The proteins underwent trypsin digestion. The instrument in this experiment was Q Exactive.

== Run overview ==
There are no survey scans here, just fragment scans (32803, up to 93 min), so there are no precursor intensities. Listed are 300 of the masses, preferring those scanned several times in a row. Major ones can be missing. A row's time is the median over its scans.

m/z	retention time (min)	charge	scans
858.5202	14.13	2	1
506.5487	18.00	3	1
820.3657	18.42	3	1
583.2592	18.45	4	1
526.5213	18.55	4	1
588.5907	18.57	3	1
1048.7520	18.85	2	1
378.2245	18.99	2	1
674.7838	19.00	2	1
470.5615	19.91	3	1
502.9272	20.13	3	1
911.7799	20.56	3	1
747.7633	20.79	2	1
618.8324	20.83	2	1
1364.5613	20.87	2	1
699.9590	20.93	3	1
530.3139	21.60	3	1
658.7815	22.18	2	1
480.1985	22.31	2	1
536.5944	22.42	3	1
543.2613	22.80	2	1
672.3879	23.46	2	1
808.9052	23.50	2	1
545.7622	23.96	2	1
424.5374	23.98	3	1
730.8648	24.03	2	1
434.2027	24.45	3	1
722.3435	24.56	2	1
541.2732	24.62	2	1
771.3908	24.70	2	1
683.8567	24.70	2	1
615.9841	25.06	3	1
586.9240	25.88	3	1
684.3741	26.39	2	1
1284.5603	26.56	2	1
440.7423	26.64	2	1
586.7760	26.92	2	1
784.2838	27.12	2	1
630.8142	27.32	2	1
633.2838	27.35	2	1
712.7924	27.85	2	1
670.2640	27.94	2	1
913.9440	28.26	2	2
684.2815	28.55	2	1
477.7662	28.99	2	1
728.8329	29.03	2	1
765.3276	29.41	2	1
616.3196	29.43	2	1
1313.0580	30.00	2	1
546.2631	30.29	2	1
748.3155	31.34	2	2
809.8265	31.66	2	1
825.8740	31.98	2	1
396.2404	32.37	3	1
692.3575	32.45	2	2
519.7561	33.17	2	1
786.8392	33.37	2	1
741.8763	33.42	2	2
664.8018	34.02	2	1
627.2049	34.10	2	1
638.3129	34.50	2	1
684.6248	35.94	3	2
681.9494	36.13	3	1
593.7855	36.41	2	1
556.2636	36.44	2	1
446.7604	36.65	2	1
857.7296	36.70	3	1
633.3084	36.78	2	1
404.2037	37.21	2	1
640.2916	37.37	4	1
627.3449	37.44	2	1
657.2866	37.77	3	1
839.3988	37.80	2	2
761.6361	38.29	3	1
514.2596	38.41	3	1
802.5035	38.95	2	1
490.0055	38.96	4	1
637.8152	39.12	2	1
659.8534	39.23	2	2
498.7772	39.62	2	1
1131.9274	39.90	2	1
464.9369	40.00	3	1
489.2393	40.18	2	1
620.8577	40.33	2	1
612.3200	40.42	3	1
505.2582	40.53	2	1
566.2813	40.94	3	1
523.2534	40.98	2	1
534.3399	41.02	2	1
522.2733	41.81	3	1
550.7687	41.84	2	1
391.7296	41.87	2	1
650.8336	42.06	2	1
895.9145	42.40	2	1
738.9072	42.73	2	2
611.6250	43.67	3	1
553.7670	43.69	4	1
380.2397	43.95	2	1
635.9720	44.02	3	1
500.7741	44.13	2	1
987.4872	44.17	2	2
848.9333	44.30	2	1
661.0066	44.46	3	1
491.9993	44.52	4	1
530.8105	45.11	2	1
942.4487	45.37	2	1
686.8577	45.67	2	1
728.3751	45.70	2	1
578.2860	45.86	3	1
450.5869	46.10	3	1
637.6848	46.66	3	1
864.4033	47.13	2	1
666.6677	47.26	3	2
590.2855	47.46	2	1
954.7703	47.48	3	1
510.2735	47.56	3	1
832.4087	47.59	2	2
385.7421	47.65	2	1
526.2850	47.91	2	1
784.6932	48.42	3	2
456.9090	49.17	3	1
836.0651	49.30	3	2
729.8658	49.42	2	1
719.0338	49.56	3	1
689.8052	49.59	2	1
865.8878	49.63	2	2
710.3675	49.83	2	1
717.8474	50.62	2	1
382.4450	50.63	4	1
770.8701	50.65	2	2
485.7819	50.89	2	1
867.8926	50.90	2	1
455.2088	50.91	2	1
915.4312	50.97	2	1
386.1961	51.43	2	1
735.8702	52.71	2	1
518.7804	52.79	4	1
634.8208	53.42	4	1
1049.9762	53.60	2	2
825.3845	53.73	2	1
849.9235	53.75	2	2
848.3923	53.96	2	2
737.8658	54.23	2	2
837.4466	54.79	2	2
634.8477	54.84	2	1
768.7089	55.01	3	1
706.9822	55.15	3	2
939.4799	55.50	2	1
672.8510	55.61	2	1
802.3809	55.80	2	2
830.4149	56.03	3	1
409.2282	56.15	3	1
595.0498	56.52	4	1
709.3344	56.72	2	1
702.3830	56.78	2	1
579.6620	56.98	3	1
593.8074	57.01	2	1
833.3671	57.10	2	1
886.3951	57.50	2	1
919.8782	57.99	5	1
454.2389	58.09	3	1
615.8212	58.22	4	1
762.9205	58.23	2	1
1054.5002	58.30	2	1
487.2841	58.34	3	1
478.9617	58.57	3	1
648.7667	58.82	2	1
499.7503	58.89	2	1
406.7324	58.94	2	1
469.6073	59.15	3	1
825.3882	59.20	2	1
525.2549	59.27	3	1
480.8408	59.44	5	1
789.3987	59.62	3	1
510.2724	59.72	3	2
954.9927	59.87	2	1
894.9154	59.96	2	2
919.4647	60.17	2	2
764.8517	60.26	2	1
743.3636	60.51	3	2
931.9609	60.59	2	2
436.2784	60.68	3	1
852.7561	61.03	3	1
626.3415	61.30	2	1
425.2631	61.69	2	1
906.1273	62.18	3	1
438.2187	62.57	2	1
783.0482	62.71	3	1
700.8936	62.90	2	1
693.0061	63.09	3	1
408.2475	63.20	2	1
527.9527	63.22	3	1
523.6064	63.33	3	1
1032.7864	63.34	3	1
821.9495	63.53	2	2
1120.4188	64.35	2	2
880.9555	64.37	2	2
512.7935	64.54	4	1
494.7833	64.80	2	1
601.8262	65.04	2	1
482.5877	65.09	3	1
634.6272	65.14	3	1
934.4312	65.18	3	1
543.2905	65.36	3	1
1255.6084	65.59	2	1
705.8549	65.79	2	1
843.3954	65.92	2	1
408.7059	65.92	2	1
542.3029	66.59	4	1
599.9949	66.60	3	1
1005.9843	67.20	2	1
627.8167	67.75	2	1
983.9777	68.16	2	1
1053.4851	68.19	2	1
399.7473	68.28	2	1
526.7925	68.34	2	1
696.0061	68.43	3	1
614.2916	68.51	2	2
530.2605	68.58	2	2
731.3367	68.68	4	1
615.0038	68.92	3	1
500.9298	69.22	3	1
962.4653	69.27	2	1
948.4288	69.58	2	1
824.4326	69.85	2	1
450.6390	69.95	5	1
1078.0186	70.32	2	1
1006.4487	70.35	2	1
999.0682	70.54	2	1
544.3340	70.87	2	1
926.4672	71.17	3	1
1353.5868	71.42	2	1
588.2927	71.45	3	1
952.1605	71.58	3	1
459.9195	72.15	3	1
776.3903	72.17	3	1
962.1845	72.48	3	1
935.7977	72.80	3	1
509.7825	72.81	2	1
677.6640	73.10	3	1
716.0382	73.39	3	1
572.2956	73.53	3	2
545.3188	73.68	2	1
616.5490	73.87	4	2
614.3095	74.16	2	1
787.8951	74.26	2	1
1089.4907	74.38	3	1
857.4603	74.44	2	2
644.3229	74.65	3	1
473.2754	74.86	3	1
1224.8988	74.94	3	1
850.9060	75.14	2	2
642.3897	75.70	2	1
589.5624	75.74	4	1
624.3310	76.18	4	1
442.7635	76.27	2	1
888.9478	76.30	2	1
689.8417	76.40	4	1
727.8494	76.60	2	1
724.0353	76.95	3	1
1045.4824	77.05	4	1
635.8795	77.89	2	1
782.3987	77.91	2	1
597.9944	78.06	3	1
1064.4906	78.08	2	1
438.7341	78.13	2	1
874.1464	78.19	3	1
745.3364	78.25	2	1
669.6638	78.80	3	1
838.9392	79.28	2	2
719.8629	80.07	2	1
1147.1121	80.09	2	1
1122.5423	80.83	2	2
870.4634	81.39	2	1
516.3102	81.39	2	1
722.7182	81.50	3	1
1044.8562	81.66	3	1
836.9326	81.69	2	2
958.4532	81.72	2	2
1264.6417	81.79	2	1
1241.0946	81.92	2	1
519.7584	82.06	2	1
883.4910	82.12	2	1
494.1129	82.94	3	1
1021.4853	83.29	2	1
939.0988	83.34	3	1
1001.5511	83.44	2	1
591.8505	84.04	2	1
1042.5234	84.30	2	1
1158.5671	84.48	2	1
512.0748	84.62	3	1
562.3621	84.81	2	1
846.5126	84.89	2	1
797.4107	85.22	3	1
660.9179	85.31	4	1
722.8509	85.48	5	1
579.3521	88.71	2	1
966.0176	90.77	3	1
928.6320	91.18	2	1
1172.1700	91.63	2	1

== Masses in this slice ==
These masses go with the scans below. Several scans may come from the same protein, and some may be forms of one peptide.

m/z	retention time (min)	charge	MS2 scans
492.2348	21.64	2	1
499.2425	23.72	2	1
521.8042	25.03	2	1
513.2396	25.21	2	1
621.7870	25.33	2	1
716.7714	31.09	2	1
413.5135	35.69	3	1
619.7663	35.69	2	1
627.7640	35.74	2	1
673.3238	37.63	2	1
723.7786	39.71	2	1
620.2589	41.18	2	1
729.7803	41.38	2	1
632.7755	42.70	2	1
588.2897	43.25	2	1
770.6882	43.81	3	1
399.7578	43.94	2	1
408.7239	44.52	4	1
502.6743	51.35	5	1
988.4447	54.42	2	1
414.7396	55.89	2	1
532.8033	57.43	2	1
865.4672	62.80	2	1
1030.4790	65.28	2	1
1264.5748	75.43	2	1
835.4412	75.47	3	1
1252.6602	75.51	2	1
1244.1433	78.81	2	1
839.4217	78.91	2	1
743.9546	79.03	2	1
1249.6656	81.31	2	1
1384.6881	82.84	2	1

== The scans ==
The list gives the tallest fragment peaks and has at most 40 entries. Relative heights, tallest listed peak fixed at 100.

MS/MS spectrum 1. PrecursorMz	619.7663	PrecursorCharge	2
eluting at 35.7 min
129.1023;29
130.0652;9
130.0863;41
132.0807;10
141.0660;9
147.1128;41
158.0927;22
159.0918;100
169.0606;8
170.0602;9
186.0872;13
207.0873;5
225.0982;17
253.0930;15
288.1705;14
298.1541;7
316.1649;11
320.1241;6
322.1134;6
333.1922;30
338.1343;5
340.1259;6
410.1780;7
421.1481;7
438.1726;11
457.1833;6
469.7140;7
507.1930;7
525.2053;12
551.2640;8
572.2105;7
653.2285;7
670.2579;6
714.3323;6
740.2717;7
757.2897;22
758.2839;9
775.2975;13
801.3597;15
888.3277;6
Peak annotations:
* 147.11 = y1
* 333.19 = y2
* 551.26 = y4
* 714.33 = y5
* 801.36 = y6
* 469.71 = y7^2
* 186.09 = b2
* 438.17 = b4
* 525.21 = b5
* 775.30 = b7
* 129.10 = y1-H2O
* 130.09 = y1-NH3
* 316.16 = y2-NH3
* 169.06 = b2-NH3
* 421.15 = b4-NH3
* 507.19 = b5-H2O
* 670.26 = b6-H2O
* 757.29 = b7-H2O
* 888.33 = b8-H2O
* 158.09 = a2
* 410.18 = a4
* 207.09 = internal HS-H2O
* 225.10 = internal HS
* 253.09 = internal DH
* 320.12 = internal SYS-H2O
* 322.11 = internal DHS-H2O
* 338.13 = internal SYS
* 340.13 = internal DHS
* 159.09 = imm W
Candidates, best first:
  NADHSYSMWK (99%)

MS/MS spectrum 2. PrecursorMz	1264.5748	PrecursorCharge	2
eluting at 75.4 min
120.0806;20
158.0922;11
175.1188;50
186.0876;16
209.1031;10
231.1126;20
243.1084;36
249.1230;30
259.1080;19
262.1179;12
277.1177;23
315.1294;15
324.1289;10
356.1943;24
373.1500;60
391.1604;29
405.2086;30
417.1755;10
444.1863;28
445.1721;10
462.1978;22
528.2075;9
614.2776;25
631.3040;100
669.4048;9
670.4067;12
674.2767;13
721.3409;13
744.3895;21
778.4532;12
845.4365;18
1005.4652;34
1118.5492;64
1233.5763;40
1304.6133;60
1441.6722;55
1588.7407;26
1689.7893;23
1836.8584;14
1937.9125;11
Peak annotations:
* 175.12 = y1
* 405.21 = y3
* 631.30 = y5
* 744.39 = y6
* 845.44 = y7
* 1005.47 = y8
* 1118.55 = y9
* 1233.58 = y10
* 1304.61 = y11
* 1441.67 = y12
* 721.34 = y12^2
* 1588.74 = y13
* 1689.79 = y14
* 1836.86 = y15
* 1937.91 = y16
* 277.12 = b2
* 391.16 = b3
* 462.20 = b4
* 158.09 = y1-NH3
* 614.28 = y5-NH3
* 259.11 = b2-H2O
* 373.15 = b3-H2O
* 444.19 = b4-H2O
* 445.17 = b4-NH3
* 674.28 = b6-H2O
* 249.12 = a2
* 186.09 = internal NA
* 209.10 = internal HA
* 262.12 = internal FN
* 315.13 = internal NAE
* 324.13 = internal HAD
* 120.08 = imm F
Candidates, best first:
  EFNAETFTFHADIC(+57.02)TLPETER (99%)

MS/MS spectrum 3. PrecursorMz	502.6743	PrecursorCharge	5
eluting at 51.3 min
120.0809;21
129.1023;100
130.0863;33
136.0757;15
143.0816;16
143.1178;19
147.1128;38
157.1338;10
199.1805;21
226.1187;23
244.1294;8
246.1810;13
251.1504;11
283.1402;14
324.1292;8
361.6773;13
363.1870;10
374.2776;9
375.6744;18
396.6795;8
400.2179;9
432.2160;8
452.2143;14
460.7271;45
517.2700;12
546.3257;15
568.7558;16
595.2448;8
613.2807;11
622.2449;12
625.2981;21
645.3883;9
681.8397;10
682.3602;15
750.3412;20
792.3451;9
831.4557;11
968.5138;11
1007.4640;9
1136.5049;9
Peak annotations:
* 147.11 = y1
* 246.18 = y2
* 374.28 = y3
* 546.33 = y5
* 645.39 = y6
* 831.46 = y8
* 968.51 = y9
* 613.28 = b5
* 750.34 = b6
* 375.67 = b6^2
* 432.22 = b7^2
* 460.73 = b8^2
* 517.27 = b9^2
* 129.10 = y1-H2O
* 130.09 = y1-NH3
* 452.21 = b8-NH3^2
* 226.12 = internal PQ
* 244.13 = internal DK
* 251.15 = internal HL
* 283.14 = internal GPQ
* 324.13 = internal HAD
* 400.22 = internal VGDK
* 622.24 = internal PEEEH
Candidates, best first:
  KPEEEHLGILGPQLHADVGDKVK (99%)

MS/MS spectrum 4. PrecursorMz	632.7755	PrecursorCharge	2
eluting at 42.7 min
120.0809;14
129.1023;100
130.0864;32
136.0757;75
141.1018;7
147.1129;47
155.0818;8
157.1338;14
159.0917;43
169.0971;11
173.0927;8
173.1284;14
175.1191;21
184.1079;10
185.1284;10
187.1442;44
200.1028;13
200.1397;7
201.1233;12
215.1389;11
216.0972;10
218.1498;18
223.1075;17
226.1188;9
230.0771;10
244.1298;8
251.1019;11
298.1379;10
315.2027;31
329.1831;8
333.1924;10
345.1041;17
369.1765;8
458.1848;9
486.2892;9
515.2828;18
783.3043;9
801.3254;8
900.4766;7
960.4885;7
Peak annotations:
* 147.11 = y1
* 333.19 = y2
* 801.33 = b7
* 129.10 = y1-H2O
* 130.09 = y1-NH3
* 783.30 = b7-H2O
* 184.11 = a2
* 136.08 = imm Y
* 159.09 = imm W
Candidates, best first:
  (+26.02)-NADHSYSMWK (30%)

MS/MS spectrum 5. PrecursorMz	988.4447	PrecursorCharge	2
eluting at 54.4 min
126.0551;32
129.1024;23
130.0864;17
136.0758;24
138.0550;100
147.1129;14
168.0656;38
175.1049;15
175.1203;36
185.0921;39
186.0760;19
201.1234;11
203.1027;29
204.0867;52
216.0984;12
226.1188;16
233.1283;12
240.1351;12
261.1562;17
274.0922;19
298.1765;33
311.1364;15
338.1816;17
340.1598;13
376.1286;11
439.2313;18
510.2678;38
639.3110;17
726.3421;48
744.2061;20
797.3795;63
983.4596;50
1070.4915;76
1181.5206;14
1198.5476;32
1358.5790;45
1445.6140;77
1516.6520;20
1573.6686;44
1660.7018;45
Peak annotations:
* 175.12 = y1
* 338.18 = y2
* 439.23 = y3
* 510.27 = y4
* 639.31 = y5
* 726.34 = y6
* 797.38 = y7
* 983.46 = y8
* 1070.49 = y9
* 1198.55 = y10
* 1358.58 = y11
* 1445.61 = y12
* 1516.65 = y13
* 1573.67 = y14
* 1660.70 = y15
* 203.10 = b2
* 1181.52 = y10-NH3
* 185.09 = b2-H2O
* 298.18 = b3-H2O
* 201.12 = internal LS
* 216.10 = internal QS
* 376.13 = internal SC(+57.02)Q
* 136.08 = imm Y
Candidates, best first:
  TTLSGASC(+57.02)QSWASEATYR (99%)

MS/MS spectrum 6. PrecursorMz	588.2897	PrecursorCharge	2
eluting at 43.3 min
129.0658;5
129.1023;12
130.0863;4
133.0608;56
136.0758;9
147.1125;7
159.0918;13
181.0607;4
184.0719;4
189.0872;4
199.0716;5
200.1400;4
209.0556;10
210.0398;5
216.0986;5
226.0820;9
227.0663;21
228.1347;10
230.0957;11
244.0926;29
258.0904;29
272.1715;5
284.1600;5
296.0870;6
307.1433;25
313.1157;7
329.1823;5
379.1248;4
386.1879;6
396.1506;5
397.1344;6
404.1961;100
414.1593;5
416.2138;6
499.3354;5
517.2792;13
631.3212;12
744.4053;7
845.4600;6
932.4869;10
Peak annotations:
* 147.11 = y1
* 307.14 = y2
* 404.20 = y3
* 517.28 = y4
* 631.32 = y5
* 744.41 = y6
* 845.46 = y7
* 932.49 = y8
* 244.09 = b2
* 129.10 = y1-H2O
* 130.09 = y1-NH3
* 386.19 = y3-H2O
* 226.08 = b2-H2O
* 227.07 = b2-NH3
* 313.12 = b3-H2O
* 414.16 = b4-H2O
* 216.10 = a2
* 189.09 = internal ST
* 200.14 = internal IN-CO
* 228.13 = internal IN
* 230.10 = internal PC(+57.02)-CO
* 258.09 = internal PC(+57.02)
* 329.18 = internal TIN
* 416.21 = internal STIN
Candidates, best first:
  DQSTINLPC(+57.02)K (99%)

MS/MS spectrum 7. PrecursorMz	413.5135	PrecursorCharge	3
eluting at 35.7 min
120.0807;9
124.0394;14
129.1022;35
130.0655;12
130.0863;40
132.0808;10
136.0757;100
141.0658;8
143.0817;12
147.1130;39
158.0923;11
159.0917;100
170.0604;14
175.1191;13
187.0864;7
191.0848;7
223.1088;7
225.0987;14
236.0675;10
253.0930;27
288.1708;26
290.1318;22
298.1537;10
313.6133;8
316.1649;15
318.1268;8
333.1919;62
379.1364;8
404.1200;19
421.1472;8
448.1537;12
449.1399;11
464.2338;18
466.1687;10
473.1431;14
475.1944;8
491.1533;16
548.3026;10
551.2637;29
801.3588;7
Same neutral mass as scan 1, at another charge and at about the same time. The peaks in common include scan 1's y1, y2, y4 and y6.
Peak annotations:
* 147.11 = y1
* 333.19 = y2
* 464.23 = y3
* 551.26 = y4
* 801.36 = y6
* 129.10 = y1-H2O
* 130.09 = y1-NH3
* 316.16 = y2-NH3
* 421.15 = b4-NH3
* 158.09 = a2
* 225.10 = internal HS
* 253.09 = internal DH
* 290.13 = internal MW-CO
* 318.13 = internal MW
* 475.19 = internal HSYS
* 136.08 = imm Y
* 159.09 = imm W
Candidates, best first:
  NADHSYSMWK (99%)

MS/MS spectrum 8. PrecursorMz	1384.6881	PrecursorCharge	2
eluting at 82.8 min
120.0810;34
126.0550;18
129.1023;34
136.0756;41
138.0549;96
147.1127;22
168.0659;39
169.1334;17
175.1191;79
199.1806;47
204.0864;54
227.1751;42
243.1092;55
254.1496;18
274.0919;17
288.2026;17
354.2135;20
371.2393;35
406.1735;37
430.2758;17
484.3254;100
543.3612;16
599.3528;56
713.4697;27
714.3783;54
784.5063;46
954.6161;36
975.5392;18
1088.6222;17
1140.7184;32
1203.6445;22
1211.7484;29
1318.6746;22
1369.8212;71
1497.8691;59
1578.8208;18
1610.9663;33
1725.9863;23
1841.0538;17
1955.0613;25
Peak annotations:
* 175.12 = y1
* 288.20 = y2
* 430.28 = y4
* 543.36 = y5
* 713.47 = y7
* 784.51 = y8
* 954.62 = y10
* 1140.72 = y12
* 1211.75 = y13
* 1369.82 = y15
* 1497.87 = y16
* 1610.97 = y17
* 1725.99 = y18
* 1955.06 = y20
* 243.11 = b2
* 406.17 = b3
* 1318.67 = y25-H2O^2
* 120.08 = imm F
* 136.08 = imm Y
Candidates, best first:
  NQYC(+57.02)TFNDDIQGTASVAVAGLLAALR (99%)
Probably co-isolated: LLLGTTDDDDEFLDDIFLDDLPVR, 2+, precursor 1383.18. Ions: b2 227.18, y3 371.24, y4 484.33, y5 599.35, y6 714.38

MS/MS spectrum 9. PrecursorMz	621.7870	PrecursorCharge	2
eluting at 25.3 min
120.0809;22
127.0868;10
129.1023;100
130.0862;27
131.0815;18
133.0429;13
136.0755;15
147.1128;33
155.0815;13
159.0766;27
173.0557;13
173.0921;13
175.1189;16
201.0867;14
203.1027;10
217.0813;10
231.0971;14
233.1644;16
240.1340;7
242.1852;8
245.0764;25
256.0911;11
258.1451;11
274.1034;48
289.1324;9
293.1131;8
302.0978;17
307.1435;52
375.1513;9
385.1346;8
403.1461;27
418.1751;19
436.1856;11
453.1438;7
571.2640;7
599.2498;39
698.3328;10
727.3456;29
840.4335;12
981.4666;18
Peak annotations:
* 147.11 = y1
* 307.14 = y2
* 436.19 = y3
* 599.25 = y4
* 727.35 = y5
* 840.43 = y6
* 571.26 = y9^2
* 159.08 = b2
* 274.10 = b3
* 403.15 = b4
* 129.10 = y1-H2O
* 130.09 = y1-NH3
* 289.13 = y2-H2O
* 418.18 = y3-H2O
* 256.09 = b3-H2O
* 385.13 = b4-H2O
* 131.08 = a2
* 375.15 = a4
* 173.06 = internal GD
* 217.08 = internal DE-CO
* 242.19 = internal IK
* 245.08 = internal DE
* 293.11 = internal YE
* 302.10 = internal GDE
* 453.14 = internal YEC(+57.02)
* 133.04 = imm C(cam)
* 136.08 = imm Y
Candidates, best first:
  TGDEIKYEC(+57.02)K (99%)

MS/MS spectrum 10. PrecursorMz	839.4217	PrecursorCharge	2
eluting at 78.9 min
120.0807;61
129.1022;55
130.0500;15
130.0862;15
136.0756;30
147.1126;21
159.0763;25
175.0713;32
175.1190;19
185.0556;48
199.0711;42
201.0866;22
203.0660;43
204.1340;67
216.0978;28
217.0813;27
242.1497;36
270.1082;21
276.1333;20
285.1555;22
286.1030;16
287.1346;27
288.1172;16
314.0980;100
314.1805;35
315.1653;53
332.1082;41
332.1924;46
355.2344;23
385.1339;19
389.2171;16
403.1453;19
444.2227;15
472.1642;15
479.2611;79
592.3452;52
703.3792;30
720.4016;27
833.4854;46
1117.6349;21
Peak annotations:
* 147.11 = y1
* 204.13 = y2
* 332.19 = y3
* 479.26 = y4
* 592.35 = y5
* 720.40 = y6
* 833.49 = y7
* 1117.63 = y10
* 203.07 = b2
* 332.11 = b3
* 403.15 = b4
* 129.10 = y1-H2O
* 130.09 = y1-NH3
* 314.18 = y3-H2O
* 315.17 = y3-NH3
* 703.38 = y6-NH3
* 185.06 = b2-H2O
* 314.10 = b3-H2O
* 385.13 = b4-H2O
* 472.16 = b5-H2O
* 175.07 = a2
* 159.08 = internal AS
* 199.07 = internal SE-H2O
* 201.09 = internal EA
* 216.10 = internal SAG
* 217.08 = internal SE
* 242.15 = internal LQ
* 270.11 = internal SEA-H2O
* 276.13 = internal FQ
* 285.16 = internal GNI
* 287.13 = internal ASAG
* 288.12 = internal SEA
* 355.23 = internal ILQ
* 389.22 = internal QLF
* 120.08 = imm F
Candidates, best first:
  DSEASAGNILQLFQGK (99%)

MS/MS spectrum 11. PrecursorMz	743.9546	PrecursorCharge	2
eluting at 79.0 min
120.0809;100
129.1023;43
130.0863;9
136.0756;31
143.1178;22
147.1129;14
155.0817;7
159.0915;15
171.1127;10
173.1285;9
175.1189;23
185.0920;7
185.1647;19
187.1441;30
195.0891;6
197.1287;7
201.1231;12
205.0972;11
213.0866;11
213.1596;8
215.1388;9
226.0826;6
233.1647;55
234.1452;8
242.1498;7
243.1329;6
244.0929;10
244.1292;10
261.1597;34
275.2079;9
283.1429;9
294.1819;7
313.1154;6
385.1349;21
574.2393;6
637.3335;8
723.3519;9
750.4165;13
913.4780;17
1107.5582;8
Peak annotations:
* 147.11 = y1
* 294.18 = y2
* 213.16 = b2
* 129.10 = y1-H2O
* 130.09 = y1-NH3
* 185.16 = a2
* 244.13 = internal SGV
* 120.08 = imm F
Candidates, best first:
  VISGVLQLGNIVFK (35%)

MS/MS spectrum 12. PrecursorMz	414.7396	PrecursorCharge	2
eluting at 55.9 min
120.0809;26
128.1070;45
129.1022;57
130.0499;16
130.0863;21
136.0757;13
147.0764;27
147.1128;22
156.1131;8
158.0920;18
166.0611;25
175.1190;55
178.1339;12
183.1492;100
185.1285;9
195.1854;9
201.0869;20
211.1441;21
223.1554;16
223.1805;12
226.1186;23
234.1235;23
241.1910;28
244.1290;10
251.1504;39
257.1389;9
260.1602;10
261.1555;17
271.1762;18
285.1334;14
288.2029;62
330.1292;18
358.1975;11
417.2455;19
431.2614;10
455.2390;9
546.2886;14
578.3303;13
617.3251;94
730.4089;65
Peak annotations:
* 147.11 = y1
* 431.26 = y4
* 285.13 = b2
* 129.10 = y1-H2O
* 130.09 = y1-NH3
* 257.14 = a2
* 120.08 = imm F
Candidates, best first:
  HFLNGLK (90%)

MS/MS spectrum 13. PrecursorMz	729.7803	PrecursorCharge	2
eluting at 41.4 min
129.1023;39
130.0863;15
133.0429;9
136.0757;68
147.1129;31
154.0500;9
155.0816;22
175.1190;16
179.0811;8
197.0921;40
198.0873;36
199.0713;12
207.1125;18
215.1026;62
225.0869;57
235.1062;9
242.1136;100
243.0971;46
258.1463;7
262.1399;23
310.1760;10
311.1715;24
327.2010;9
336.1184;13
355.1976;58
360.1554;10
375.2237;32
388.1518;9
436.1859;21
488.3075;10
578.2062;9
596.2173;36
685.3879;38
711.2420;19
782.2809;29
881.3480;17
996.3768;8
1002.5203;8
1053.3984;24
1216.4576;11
Peak annotations:
* 147.11 = y1
* 436.19 = y3
* 596.22 = y4
* 711.24 = y5
* 782.28 = y6
* 881.35 = y7
* 996.38 = y8
* 1053.40 = y9
* 1216.46 = y10
* 243.10 = b2
* 578.21 = b5
* 129.10 = y1-H2O
* 130.09 = y1-NH3
* 258.15 = y2-H2O
* 225.09 = b2-H2O
* 388.15 = b3-H2O
* 215.10 = a2
* 336.12 = internal YGD
* 133.04 = imm C(cam)
* 136.08 = imm Y
Candidates, best first:
  (+26.02)-DTYGDVADC(+57.02)C(+57.02)EK (85%)

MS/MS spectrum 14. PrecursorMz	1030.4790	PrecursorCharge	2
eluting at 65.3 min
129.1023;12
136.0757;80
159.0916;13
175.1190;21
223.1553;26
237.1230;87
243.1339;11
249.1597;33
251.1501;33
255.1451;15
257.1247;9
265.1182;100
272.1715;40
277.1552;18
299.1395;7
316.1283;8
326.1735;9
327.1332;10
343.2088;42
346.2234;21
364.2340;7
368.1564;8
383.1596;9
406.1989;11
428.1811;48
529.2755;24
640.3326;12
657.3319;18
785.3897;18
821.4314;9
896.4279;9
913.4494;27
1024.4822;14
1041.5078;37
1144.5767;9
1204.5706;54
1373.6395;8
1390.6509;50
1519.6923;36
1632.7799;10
Peak annotations:
* 175.12 = y1
* 272.17 = y2
* 343.21 = y3
* 529.28 = y5
* 657.33 = y6
* 785.39 = y7
* 913.45 = y8
* 1041.51 = y9
* 1204.57 = y10
* 1390.65 = y11
* 1519.69 = y12
* 1632.78 = y13
* 265.12 = b2
* 428.18 = b3
* 255.15 = y2-NH3
* 896.43 = y8-NH3
* 1024.48 = y9-NH3
* 237.12 = a2
* 243.13 = internal IE
* 249.16 = internal YI-CO
* 257.12 = internal QQ
* 277.16 = internal YI
* 299.14 = internal YY-CO
* 316.13 = internal EW
* 327.13 = internal YY
* 406.20 = internal YIE
* 136.08 = imm Y
* 159.09 = imm W
Candidates, best first:
  TYYIEWYQQQQGEAPR (99%)

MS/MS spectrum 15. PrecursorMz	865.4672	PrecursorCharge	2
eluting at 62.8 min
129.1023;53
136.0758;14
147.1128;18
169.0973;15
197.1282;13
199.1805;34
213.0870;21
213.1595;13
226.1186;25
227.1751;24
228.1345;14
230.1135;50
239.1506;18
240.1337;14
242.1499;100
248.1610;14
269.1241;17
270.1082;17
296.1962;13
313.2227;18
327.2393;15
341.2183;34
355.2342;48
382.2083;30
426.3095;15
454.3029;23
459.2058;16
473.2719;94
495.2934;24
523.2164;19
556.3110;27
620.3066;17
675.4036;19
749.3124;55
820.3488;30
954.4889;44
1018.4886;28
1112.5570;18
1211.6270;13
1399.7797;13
Peak annotations:
* 147.11 = y1
* 675.40 = y7
* 1399.78 = y15
* 230.11 = b2
* 1112.56 = b12
* 129.10 = y1-H2O
* 213.09 = b2-NH3
Candidates, best first:
  TQTPASVEAAVGGTVTIK (60%)

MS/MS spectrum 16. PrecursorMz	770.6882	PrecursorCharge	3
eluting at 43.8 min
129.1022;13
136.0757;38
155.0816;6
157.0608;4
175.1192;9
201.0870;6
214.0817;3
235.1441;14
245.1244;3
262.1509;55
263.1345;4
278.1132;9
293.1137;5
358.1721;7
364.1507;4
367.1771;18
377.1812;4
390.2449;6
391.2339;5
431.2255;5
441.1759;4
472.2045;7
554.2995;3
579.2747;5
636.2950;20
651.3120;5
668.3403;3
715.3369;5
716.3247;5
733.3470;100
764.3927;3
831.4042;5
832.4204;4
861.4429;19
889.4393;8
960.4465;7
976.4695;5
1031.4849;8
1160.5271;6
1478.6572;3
Peak annotations:
* 175.12 = y1
* 262.15 = y2
* 377.18 = y3
* 579.27 = y5
* 636.30 = y6
* 733.35 = y7
* 367.18 = y7^2
* 832.42 = y8
* 889.44 = y9
* 976.47 = y10
* 391.23 = b3
* 554.30 = b4
* 668.34 = b5
* 831.40 = b6
* 960.45 = b7
* 1031.48 = b8
* 1160.53 = b9
* 1478.66 = b13
* 245.12 = y2-NH3
* 715.34 = y7-H2O
* 716.32 = y7-NH3
* 358.17 = y7-H2O^2
* 651.31 = b5-NH3
* 155.08 = internal PG
* 201.09 = internal EA
* 278.11 = internal YN
* 293.11 = internal YE
* 364.15 = internal YEA
* 441.18 = internal YNY
* 472.20 = internal PGTTD
* 136.08 = imm Y
Candidates, best first:
  KYVYNYEAESSSGVPGTTDSR (99%)

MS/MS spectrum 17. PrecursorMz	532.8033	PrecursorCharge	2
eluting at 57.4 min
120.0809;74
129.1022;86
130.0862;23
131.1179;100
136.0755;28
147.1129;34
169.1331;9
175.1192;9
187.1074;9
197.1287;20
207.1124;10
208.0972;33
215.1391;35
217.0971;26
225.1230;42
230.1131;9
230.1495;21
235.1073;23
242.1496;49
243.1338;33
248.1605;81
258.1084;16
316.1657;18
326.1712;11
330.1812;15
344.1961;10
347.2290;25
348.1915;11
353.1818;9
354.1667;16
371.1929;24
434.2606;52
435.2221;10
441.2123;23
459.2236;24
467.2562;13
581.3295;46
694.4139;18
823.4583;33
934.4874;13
Peak annotations:
* 147.11 = y1
* 248.16 = y2
* 347.23 = y3
* 434.26 = y4
* 581.33 = y5
* 694.41 = y6
* 823.46 = y7
* 242.15 = b2
* 371.19 = b3
* 129.10 = y1-H2O
* 130.09 = y1-NH3
* 230.15 = y2-H2O
* 934.49 = y8-NH3
* 225.12 = b2-NH3
* 353.18 = b3-H2O
* 354.17 = b3-NH3
* 187.11 = internal SV
* 207.11 = internal FS-CO
* 215.14 = internal EI-CO
* 217.10 = internal FS-H2O
* 230.11 = internal QE-CO
* 235.11 = internal FS
* 243.13 = internal EI
* 258.11 = internal QE
* 330.18 = internal IFS-H2O
* 348.19 = internal IFS
* 435.22 = internal FSVT
* 120.08 = imm F
Candidates, best first:
  LQEIFSVTK (99%)

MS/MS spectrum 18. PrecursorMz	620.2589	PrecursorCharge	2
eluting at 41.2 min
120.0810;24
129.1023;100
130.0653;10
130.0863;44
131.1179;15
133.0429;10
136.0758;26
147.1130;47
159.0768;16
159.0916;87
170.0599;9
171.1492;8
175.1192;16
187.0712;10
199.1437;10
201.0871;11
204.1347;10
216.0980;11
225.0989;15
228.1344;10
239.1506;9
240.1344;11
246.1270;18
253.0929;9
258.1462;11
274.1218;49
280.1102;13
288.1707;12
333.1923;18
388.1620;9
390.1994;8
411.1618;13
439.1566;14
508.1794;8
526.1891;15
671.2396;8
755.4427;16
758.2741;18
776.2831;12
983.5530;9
Against scan 1, this peptide measures about 0.99 Da heavier. Recurring here: that scan's y1 and y2. Shifted by that mass: that scan's b2 to 187.07, b4 to 439.16, b5 to 526.19, b7 to 776.28.
Peak annotations:
* 147.11 = y1
* 333.19 = y2
* 187.07 = b2
* 439.16 = b4
* 526.19 = b5
* 776.28 = b7
* 129.10 = y1-H2O
* 130.09 = y1-NH3
* 508.18 = b5-H2O
* 671.24 = b6-H2O
* 758.27 = b7-H2O
* 159.08 = a2
* 411.16 = a4
* 225.10 = internal HS
* 253.09 = internal DH
* 388.16 = internal HSY
* 136.08 = imm Y
* 159.09 = imm W
Candidates, best first:
  N(+0.98)ADHSYSMWK (98%)

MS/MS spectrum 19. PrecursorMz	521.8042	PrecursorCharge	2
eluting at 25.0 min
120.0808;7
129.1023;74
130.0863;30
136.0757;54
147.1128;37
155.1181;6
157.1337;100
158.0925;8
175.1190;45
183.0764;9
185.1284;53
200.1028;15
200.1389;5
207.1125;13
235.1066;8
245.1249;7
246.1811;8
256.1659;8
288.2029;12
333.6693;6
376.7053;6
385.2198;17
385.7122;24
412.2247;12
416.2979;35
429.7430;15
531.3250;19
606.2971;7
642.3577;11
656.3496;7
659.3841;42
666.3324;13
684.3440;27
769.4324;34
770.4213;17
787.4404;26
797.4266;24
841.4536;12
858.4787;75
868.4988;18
Peak annotations:
* 175.12 = y1
* 288.20 = y2
* 416.30 = y3
* 531.33 = y4
* 659.38 = y5
* 787.44 = y6
* 858.48 = y7
* 429.74 = y7^2
* 185.13 = b2
* 256.17 = b3
* 158.09 = y1-NH3
* 642.36 = y5-NH3
* 769.43 = y6-H2O
* 770.42 = y6-NH3
* 385.22 = y6-H2O^2
* 385.71 = y6-NH3^2
* 841.45 = y7-NH3
* 157.13 = a2
* 200.10 = internal AQ
Candidates, best first:
  ALAQQDKLR (99%)

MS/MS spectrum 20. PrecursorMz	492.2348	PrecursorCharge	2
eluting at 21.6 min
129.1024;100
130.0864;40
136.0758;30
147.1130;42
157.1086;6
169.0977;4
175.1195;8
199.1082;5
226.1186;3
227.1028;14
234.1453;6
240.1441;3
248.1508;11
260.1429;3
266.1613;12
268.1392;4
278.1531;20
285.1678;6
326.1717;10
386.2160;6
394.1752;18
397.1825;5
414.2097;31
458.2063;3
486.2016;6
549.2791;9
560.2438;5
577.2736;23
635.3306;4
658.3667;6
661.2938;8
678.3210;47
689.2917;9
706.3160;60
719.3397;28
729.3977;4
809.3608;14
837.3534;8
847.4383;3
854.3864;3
Peak annotations:
* 147.11 = y1
* 278.15 = y2
* 285.17 = b2
* 414.21 = b3
* 577.27 = b4
* 706.32 = b5
* 837.35 = b6
* 129.10 = y1-H2O
* 130.09 = y1-NH3
* 260.14 = y2-H2O
* 268.14 = b2-NH3
* 397.18 = b3-NH3
* 560.24 = b4-NH3
* 689.29 = b5-NH3
* 386.22 = a3
* 549.28 = a4
* 678.32 = a5
* 809.36 = a6
* 136.08 = imm Y
Candidates, best first:
  RQEYEMK (99%)

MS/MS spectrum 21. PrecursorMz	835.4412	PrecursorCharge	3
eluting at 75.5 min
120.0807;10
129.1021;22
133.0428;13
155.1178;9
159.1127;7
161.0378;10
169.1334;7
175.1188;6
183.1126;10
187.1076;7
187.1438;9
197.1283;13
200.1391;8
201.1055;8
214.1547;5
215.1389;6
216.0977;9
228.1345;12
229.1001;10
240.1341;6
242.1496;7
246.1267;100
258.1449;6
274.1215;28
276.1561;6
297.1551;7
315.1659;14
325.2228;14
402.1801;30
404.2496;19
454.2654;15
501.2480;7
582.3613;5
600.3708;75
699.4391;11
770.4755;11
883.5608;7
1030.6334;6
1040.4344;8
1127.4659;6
Peak annotations:
* 276.16 = y2
* 404.25 = y3
* 600.37 = y5
* 699.44 = y6
* 770.48 = y7
* 883.56 = y8
* 1030.63 = y9
* 274.12 = b2
* 402.18 = b3
* 501.25 = b4
* 129.10 = y1-H2O
* 258.14 = y2-H2O
* 582.36 = y5-H2O
* 133.04 = a1
* 246.13 = a2
* 159.11 = internal VS-CO
* 169.13 = internal VP-CO
* 187.11 = internal VS
* 197.13 = internal VP
* 200.14 = internal QV-CO
* 214.15 = internal IQ-CO
* 216.10 = internal SQ
* 228.13 = internal QV
* 242.15 = internal IQ
* 297.16 = internal QVS-H2O
* 315.17 = internal QVS
* 325.22 = internal PVK
* 454.27 = internal PVKE
* 120.08 = imm F
Candidates, best first:
  C(+57.02)IQVSVQLEDSSQFLAVPVKEK (90%)

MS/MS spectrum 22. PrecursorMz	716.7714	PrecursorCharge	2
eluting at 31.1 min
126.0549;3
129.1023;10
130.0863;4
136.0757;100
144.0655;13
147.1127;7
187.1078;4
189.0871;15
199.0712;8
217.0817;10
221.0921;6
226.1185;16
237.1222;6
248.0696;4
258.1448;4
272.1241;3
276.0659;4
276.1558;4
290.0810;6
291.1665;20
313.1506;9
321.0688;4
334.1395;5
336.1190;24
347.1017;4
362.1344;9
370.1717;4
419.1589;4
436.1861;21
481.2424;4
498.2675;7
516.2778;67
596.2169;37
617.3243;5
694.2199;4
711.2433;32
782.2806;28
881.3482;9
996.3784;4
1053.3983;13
Relative to scan 13, the neutral mass is about 26.02 Da lighter. The peaks in common include scan 13's y1, y3, y4, y5, y6, y7, y8 and y9. Moved by the same mass: scan 13's b2 to 217.08.
Peak annotations:
* 147.11 = y1
* 276.16 = y2
* 436.19 = y3
* 596.22 = y4
* 711.24 = y5
* 782.28 = y6
* 881.35 = y7
* 996.38 = y8
* 1053.40 = y9
* 217.08 = b2
* 129.10 = y1-H2O
* 130.09 = y1-NH3
* 258.14 = y2-H2O
* 694.22 = y5-NH3
* 199.07 = b2-H2O
* 362.13 = b3-H2O
* 419.16 = b4-H2O
* 189.09 = a2
* 221.09 = internal YG
* 248.07 = internal DC(+57.02)-CO
* 272.12 = internal GDV
* 276.07 = internal DC(+57.02)
* 290.08 = internal C(+57.02)E
* 321.07 = internal C(+57.02)C(+57.02)
* 336.12 = internal YGD
* 347.10 = internal ADC(+57.02)
* 136.08 = imm Y
Candidates, best first:
  DTYGDVADC(+57.02)C(+57.02)EK (99%)

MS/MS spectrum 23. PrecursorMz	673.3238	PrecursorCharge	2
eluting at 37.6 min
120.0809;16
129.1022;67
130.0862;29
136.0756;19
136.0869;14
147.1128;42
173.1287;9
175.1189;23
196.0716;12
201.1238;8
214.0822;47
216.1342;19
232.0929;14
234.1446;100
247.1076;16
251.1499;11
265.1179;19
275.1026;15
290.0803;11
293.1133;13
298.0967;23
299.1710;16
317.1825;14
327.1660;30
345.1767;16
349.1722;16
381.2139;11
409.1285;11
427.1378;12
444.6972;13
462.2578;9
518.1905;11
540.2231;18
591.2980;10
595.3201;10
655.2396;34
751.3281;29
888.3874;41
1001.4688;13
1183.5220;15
Peak annotations:
* 147.11 = y1
* 234.14 = y2
* 349.17 = y3
* 462.26 = y4
* 591.30 = y5
* 751.33 = y6
* 888.39 = y7
* 444.70 = y7^2
* 1001.47 = y8
* 232.09 = b3
* 345.18 = b4
* 595.32 = b6
* 129.10 = y1-H2O
* 130.09 = y1-NH3
* 216.13 = y2-H2O
* 214.08 = b3-H2O
* 327.17 = b4-H2O
* 317.18 = a4
* 173.13 = internal SL-CO
* 201.12 = internal SL
* 251.15 = internal IH
* 290.08 = internal C(+57.02)E
* 298.10 = internal HC(+57.02)
* 409.13 = internal HC(+57.02)E-H2O
* 427.14 = internal HC(+57.02)E
* 518.19 = internal C(+57.02)ELD
* 540.22 = internal IHC(+57.02)E
Candidates, best first:
  GSSLIHC(+57.02)ELDSK (99%)

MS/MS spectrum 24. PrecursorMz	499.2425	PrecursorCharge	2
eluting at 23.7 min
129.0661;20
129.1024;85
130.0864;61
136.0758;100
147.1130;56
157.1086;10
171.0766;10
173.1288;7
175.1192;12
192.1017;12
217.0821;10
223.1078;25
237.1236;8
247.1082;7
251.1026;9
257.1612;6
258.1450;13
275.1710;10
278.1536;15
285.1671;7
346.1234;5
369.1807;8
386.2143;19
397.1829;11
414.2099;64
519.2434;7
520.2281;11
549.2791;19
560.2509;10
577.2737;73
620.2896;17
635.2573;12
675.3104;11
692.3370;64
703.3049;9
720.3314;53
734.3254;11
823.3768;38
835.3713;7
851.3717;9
Compared with scan 20, this peptide measures about 14.02 Da heavier. The peaks in common include scan 20's b2, b3, b4, y1 and y2. Moved by the same mass: scan 20's b5 to 720.33, b6 to 851.37.
Peak annotations:
* 147.11 = y1
* 278.15 = y2
* 285.17 = b2
* 414.21 = b3
* 577.27 = b4
* 720.33 = b5
* 851.37 = b6
* 129.10 = y1-H2O
* 130.09 = y1-NH3
* 397.18 = b3-NH3
* 560.25 = b4-NH3
* 703.30 = b5-NH3
* 386.21 = a3
* 549.28 = a4
* 692.34 = a5
* 823.38 = a6
* 136.08 = imm Y
Candidates, best first:
  RQEYE(+14.02)MK (90%)

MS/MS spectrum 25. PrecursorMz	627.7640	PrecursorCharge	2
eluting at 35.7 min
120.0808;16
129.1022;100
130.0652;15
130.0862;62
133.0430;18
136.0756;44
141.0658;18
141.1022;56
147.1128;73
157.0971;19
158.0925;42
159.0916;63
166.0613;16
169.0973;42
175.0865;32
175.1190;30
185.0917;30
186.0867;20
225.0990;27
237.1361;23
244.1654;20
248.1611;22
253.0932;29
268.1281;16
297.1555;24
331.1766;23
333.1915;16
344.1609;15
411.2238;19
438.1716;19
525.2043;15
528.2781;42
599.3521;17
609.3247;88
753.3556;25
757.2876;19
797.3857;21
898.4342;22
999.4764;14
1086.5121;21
Relative to scan 1, the neutral mass is about 16.00 Da heavier. Recurring here: that scan's b2, b4, b5, y1 and y2.
Peak annotations:
* 147.11 = y1
* 333.19 = y2
* 186.09 = b2
* 438.17 = b4
* 525.20 = b5
* 129.10 = y1-H2O
* 130.09 = y1-NH3
* 753.36 = y6-CH4SO
* 757.29 = b7-H2O
* 158.09 = a2
* 136.08 = imm Y
* 159.09 = imm W
Candidates, best first:
  NADHSYSM(+15.99)WK (99%)

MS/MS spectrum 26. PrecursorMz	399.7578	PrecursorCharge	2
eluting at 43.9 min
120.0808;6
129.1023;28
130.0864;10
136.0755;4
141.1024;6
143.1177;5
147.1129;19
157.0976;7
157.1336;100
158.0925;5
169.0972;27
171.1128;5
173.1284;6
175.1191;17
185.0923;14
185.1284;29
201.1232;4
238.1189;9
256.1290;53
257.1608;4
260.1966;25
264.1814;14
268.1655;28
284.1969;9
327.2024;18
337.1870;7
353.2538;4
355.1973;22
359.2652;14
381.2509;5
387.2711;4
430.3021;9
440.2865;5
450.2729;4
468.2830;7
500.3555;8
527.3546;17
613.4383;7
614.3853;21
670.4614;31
Peak annotations:
* 147.11 = y1
* 260.20 = y2
* 359.27 = y3
* 430.30 = y4
* 527.35 = y5
* 264.18 = y5^2
* 614.39 = y6
* 185.13 = b2
* 129.10 = y1-H2O
* 130.09 = y1-NH3
* 157.13 = a2
* 141.10 = internal PA-CO
* 143.12 = internal AV-CO
* 157.10 = internal SP-CO
* 169.10 = internal PA
* 171.11 = internal AV
* 173.13 = internal LS-CO
* 185.09 = internal SP
* 201.12 = internal LS
* 238.12 = internal SPA-H2O
* 256.13 = internal SPA
* 268.17 = internal PAV
* 284.20 = internal AVL
* 355.20 = internal SPAV
* 381.25 = internal PAVL
Candidates, best first:
  ALSPAVLK (99%)

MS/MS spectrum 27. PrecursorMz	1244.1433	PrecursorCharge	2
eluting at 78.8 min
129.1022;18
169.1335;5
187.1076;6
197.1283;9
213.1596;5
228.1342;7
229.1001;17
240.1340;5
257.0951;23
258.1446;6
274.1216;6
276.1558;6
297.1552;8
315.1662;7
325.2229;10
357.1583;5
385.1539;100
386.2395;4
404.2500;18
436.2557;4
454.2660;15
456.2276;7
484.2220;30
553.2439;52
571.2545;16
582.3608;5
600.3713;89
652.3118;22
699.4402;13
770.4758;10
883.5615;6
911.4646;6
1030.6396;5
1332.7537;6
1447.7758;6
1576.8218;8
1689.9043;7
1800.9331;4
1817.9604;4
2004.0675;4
Relative to scan 21, the neutral mass is about 17.03 Da lighter. Recurring here: that scan's y2, y3, y5, y6, y7 and y8. Moved by the same mass: that scan's b2 to 257.10, b3 to 385.15, b4 to 484.22.
Peak annotations:
* 276.16 = y2
* 404.25 = y3
* 600.37 = y5
* 699.44 = y6
* 770.48 = y7
* 883.56 = y8
* 1332.75 = y12
* 1447.78 = y13
* 1576.82 = y14
* 1689.90 = y15
* 1817.96 = y16
* 2004.07 = y18
* 257.10 = b2
* 385.15 = b3
* 484.22 = b4
* 571.25 = b5
* 911.46 = b8
* 129.10 = y1-H2O
* 258.14 = y2-H2O
* 386.24 = y3-H2O
* 582.36 = y5-H2O
* 1800.93 = y16-NH3
* 553.24 = b5-H2O
* 652.31 = b6-H2O
* 229.10 = a2
* 357.16 = a3
* 456.23 = a4
* 169.13 = internal VP-CO
* 187.11 = internal VS
* 197.13 = internal VP
* 228.13 = internal QV
* 297.16 = internal QVS-H2O
* 315.17 = internal QVS
* 325.22 = internal PVK
* 454.27 = internal PVKE
Candidates, best first:
  C(+39.99)IQVSVQLEDSSQFLAVPVKEK (75%)

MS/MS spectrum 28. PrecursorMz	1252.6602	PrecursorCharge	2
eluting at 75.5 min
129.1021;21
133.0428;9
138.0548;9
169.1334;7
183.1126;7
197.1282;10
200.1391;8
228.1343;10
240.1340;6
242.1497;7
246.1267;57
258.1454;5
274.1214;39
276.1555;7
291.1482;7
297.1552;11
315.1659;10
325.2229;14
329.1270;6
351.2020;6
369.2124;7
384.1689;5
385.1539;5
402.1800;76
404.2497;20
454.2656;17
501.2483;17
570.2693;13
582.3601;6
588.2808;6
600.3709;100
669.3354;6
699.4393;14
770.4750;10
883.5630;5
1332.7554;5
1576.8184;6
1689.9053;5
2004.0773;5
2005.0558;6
Same neutral mass as scan 21, at another charge and at about the same time. Shared peaks include that scan's b3, b4, y2, y3, y5, y6, y7 and y8.
Peak annotations:
* 276.16 = y2
* 404.25 = y3
* 600.37 = y5
* 699.44 = y6
* 770.48 = y7
* 883.56 = y8
* 1332.76 = y12
* 1576.82 = y14
* 1689.91 = y15
* 2004.08 = y18
* 274.12 = b2
* 402.18 = b3
* 501.25 = b4
* 588.28 = b5
* 129.10 = y1-H2O
* 258.15 = y2-H2O
* 582.36 = y5-H2O
* 384.17 = b3-H2O
* 385.15 = b3-NH3
* 570.27 = b5-H2O
* 669.34 = b6-H2O
* 133.04 = a1
* 246.13 = a2
* 169.13 = internal VP-CO
* 197.13 = internal VP
* 200.14 = internal QV-CO
* 228.13 = internal QV
* 242.15 = internal IQ
* 297.16 = internal QVS-H2O
* 315.17 = internal QVS
* 325.22 = internal PVK
* 454.27 = internal PVKE
Candidates, best first:
  C(+57.02)IQVSVQLEDSSQFLAVPVKEK (99%)

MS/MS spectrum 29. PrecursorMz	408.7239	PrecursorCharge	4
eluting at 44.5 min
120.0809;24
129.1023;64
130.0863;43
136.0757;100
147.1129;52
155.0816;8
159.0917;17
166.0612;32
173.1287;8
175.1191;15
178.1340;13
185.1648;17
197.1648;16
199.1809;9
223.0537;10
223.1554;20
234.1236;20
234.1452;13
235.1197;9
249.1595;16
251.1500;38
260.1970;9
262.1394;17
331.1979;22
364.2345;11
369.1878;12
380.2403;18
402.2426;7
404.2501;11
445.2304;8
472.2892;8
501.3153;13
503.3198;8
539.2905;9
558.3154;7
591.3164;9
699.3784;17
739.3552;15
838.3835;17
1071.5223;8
Peak annotations:
* 147.11 = y1
* 234.15 = y2
* 331.20 = y3
* 699.38 = y6
* 1071.52 = y9
* 129.10 = y1-H2O
* 130.09 = y1-NH3
* 185.16 = a2
* 364.23 = internal IIH
* 369.19 = internal PRD
* 159.09 = imm W
Candidates, best first:
  VIIHPGWEPRDPSK picked at isotope +1 (90%)

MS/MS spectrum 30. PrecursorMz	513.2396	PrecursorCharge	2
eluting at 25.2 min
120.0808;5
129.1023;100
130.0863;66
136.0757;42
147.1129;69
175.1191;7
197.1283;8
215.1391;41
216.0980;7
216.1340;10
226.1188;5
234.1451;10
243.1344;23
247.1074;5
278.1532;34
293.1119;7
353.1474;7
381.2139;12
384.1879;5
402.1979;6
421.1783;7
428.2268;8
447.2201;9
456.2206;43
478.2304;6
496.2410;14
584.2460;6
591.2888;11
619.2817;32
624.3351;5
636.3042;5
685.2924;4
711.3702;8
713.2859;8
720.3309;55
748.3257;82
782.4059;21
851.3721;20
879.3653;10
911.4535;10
Relative to scan 20, the neutral mass is about 42.01 Da heavier. Recurring here: that scan's y1 and y2. Shifted by that mass: that scan's b3 to 456.22, b4 to 619.28, b5 to 748.33, b6 to 879.37.
Peak annotations:
* 147.11 = y1
* 278.15 = y2
* 456.22 = b3
* 619.28 = b4
* 748.33 = b5
* 879.37 = b6
* 129.10 = y1-H2O
* 130.09 = y1-NH3
* 428.23 = a3
* 591.29 = a4
* 720.33 = a5
* 851.37 = a6
* 293.11 = internal EY
* 136.08 = imm Y
Candidates, best first:
  (+42.01)-RQEYEMK (70%)

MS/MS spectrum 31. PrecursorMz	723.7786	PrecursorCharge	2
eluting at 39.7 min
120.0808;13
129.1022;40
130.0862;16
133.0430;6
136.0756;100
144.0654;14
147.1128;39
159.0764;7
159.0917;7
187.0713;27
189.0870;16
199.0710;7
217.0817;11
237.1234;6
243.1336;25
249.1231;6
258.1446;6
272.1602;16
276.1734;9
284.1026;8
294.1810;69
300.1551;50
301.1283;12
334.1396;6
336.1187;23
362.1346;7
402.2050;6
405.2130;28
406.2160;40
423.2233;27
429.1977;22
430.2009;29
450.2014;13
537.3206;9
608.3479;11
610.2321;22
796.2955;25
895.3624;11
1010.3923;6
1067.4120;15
Against scan 22, this peptide measures about 14.01 Da heavier. The peaks in common include scan 22's b2 and y1. Moved by the same mass: scan 22's y3 to 450.20, y4 to 610.23, y6 to 796.30, y7 to 895.36, y8 to 1010.39.
Peak annotations:
* 147.11 = y1
* 450.20 = y3
* 610.23 = y4
* 796.30 = y6
* 895.36 = y7
* 1010.39 = y8
* 1067.41 = y9
* 217.08 = b2
* 129.10 = y1-H2O
* 130.09 = y1-NH3
* 272.16 = y2-H2O
* 199.07 = b2-H2O
* 362.13 = b3-H2O
* 189.09 = a2
* 336.12 = internal YGD
* 133.04 = imm C(cam)
* 136.08 = imm Y
Candidates, best first:
  DTYGDVADC(+57.02)C(+57.02)E(+14.02)K (90%)

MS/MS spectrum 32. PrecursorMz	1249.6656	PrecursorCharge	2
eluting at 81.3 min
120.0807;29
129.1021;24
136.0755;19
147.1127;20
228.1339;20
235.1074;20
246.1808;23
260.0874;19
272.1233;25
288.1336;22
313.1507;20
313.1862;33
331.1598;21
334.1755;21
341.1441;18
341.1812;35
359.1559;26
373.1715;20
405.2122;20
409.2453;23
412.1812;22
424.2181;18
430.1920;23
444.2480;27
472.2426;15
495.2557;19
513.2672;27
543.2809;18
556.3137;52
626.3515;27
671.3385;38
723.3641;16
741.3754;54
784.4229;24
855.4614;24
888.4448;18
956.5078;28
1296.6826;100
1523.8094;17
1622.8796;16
Peak annotations:
* 147.11 = y1
* 246.18 = y2
* 409.25 = y3
* 556.31 = y4
* 671.34 = y5
* 784.42 = y6
* 855.46 = y7
* 956.51 = y8
* 1296.68 = y12
* 1523.81 = y14
* 1622.88 = y15
* 373.17 = b4
* 472.24 = b5
* 543.28 = b6
* 129.10 = y1-H2O
* 444.25 = a5
* 228.13 = internal NL
* 235.11 = internal SF
* 260.09 = internal SDG
* 272.12 = internal DGV
* 313.19 = internal VVN
* 334.18 = internal SFV
* 341.18 = internal PSGV
* 359.16 = internal SDGV
* 405.21 = internal VASF
* 513.27 = internal PSGVTA
* 120.08 = imm F
* 136.08 = imm Y
Candidates, best first:
  LSDGVASFVVNLPSGVTALDFYVK (99%)

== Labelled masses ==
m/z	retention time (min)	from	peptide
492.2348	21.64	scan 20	RQEYEMK
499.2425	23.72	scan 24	RQEYE(+14.02)MK
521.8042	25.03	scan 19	ALAQQDKLR
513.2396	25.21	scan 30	(+42.01)-RQEYEMK (uncertain)
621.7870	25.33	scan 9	TGDEIKYEC(+57.02)K
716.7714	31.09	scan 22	DTYGDVADC(+57.02)C(+57.02)EK
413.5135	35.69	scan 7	NADHSYSMWK
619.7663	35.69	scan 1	NADHSYSMWK
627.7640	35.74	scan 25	NADHSYSM(+15.99)WK
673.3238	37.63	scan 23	GSSLIHC(+57.02)ELDSK
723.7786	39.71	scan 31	DTYGDVADC(+57.02)C(+57.02)E(+14.02)K
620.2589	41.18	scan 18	N(+0.98)ADHSYSMWK
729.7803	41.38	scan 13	(+26.02)-DTYGDVADC(+57.02)C(+57.02)EK
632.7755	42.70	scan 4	(+26.02)-NADHSYSMWK (only a guess)
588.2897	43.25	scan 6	DQSTINLPC(+57.02)K
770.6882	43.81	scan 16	KYVYNYEAESSSGVPGTTDSR
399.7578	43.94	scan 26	ALSPAVLK
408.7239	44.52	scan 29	VIIHPGWEPRDPSK picked at isotope +1
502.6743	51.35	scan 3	KPEEEHLGILGPQLHADVGDKVK
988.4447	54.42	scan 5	TTLSGASC(+57.02)QSWASEATYR
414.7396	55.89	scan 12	HFLNGLK
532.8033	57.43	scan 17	LQEIFSVTK
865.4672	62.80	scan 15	TQTPASVEAAVGGTVTIK (uncertain)
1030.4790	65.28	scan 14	TYYIEWYQQQQGEAPR
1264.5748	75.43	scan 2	EFNAETFTFHADIC(+57.02)TLPETER
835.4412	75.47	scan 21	C(+57.02)IQVSVQLEDSSQFLAVPVKEK
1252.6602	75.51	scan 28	C(+57.02)IQVSVQLEDSSQFLAVPVKEK
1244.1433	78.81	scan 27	C(+39.99)IQVSVQLEDSSQFLAVPVKEK (uncertain)
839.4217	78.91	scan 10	DSEASAGNILQLFQGK
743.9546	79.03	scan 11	VISGVLQLGNIVFK (only a guess)
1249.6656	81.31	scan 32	LSDGVASFVVNLPSGVTALDFYVK
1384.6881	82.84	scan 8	NQYC(+57.02)TFNDDIQGTASVAVAGLLAALR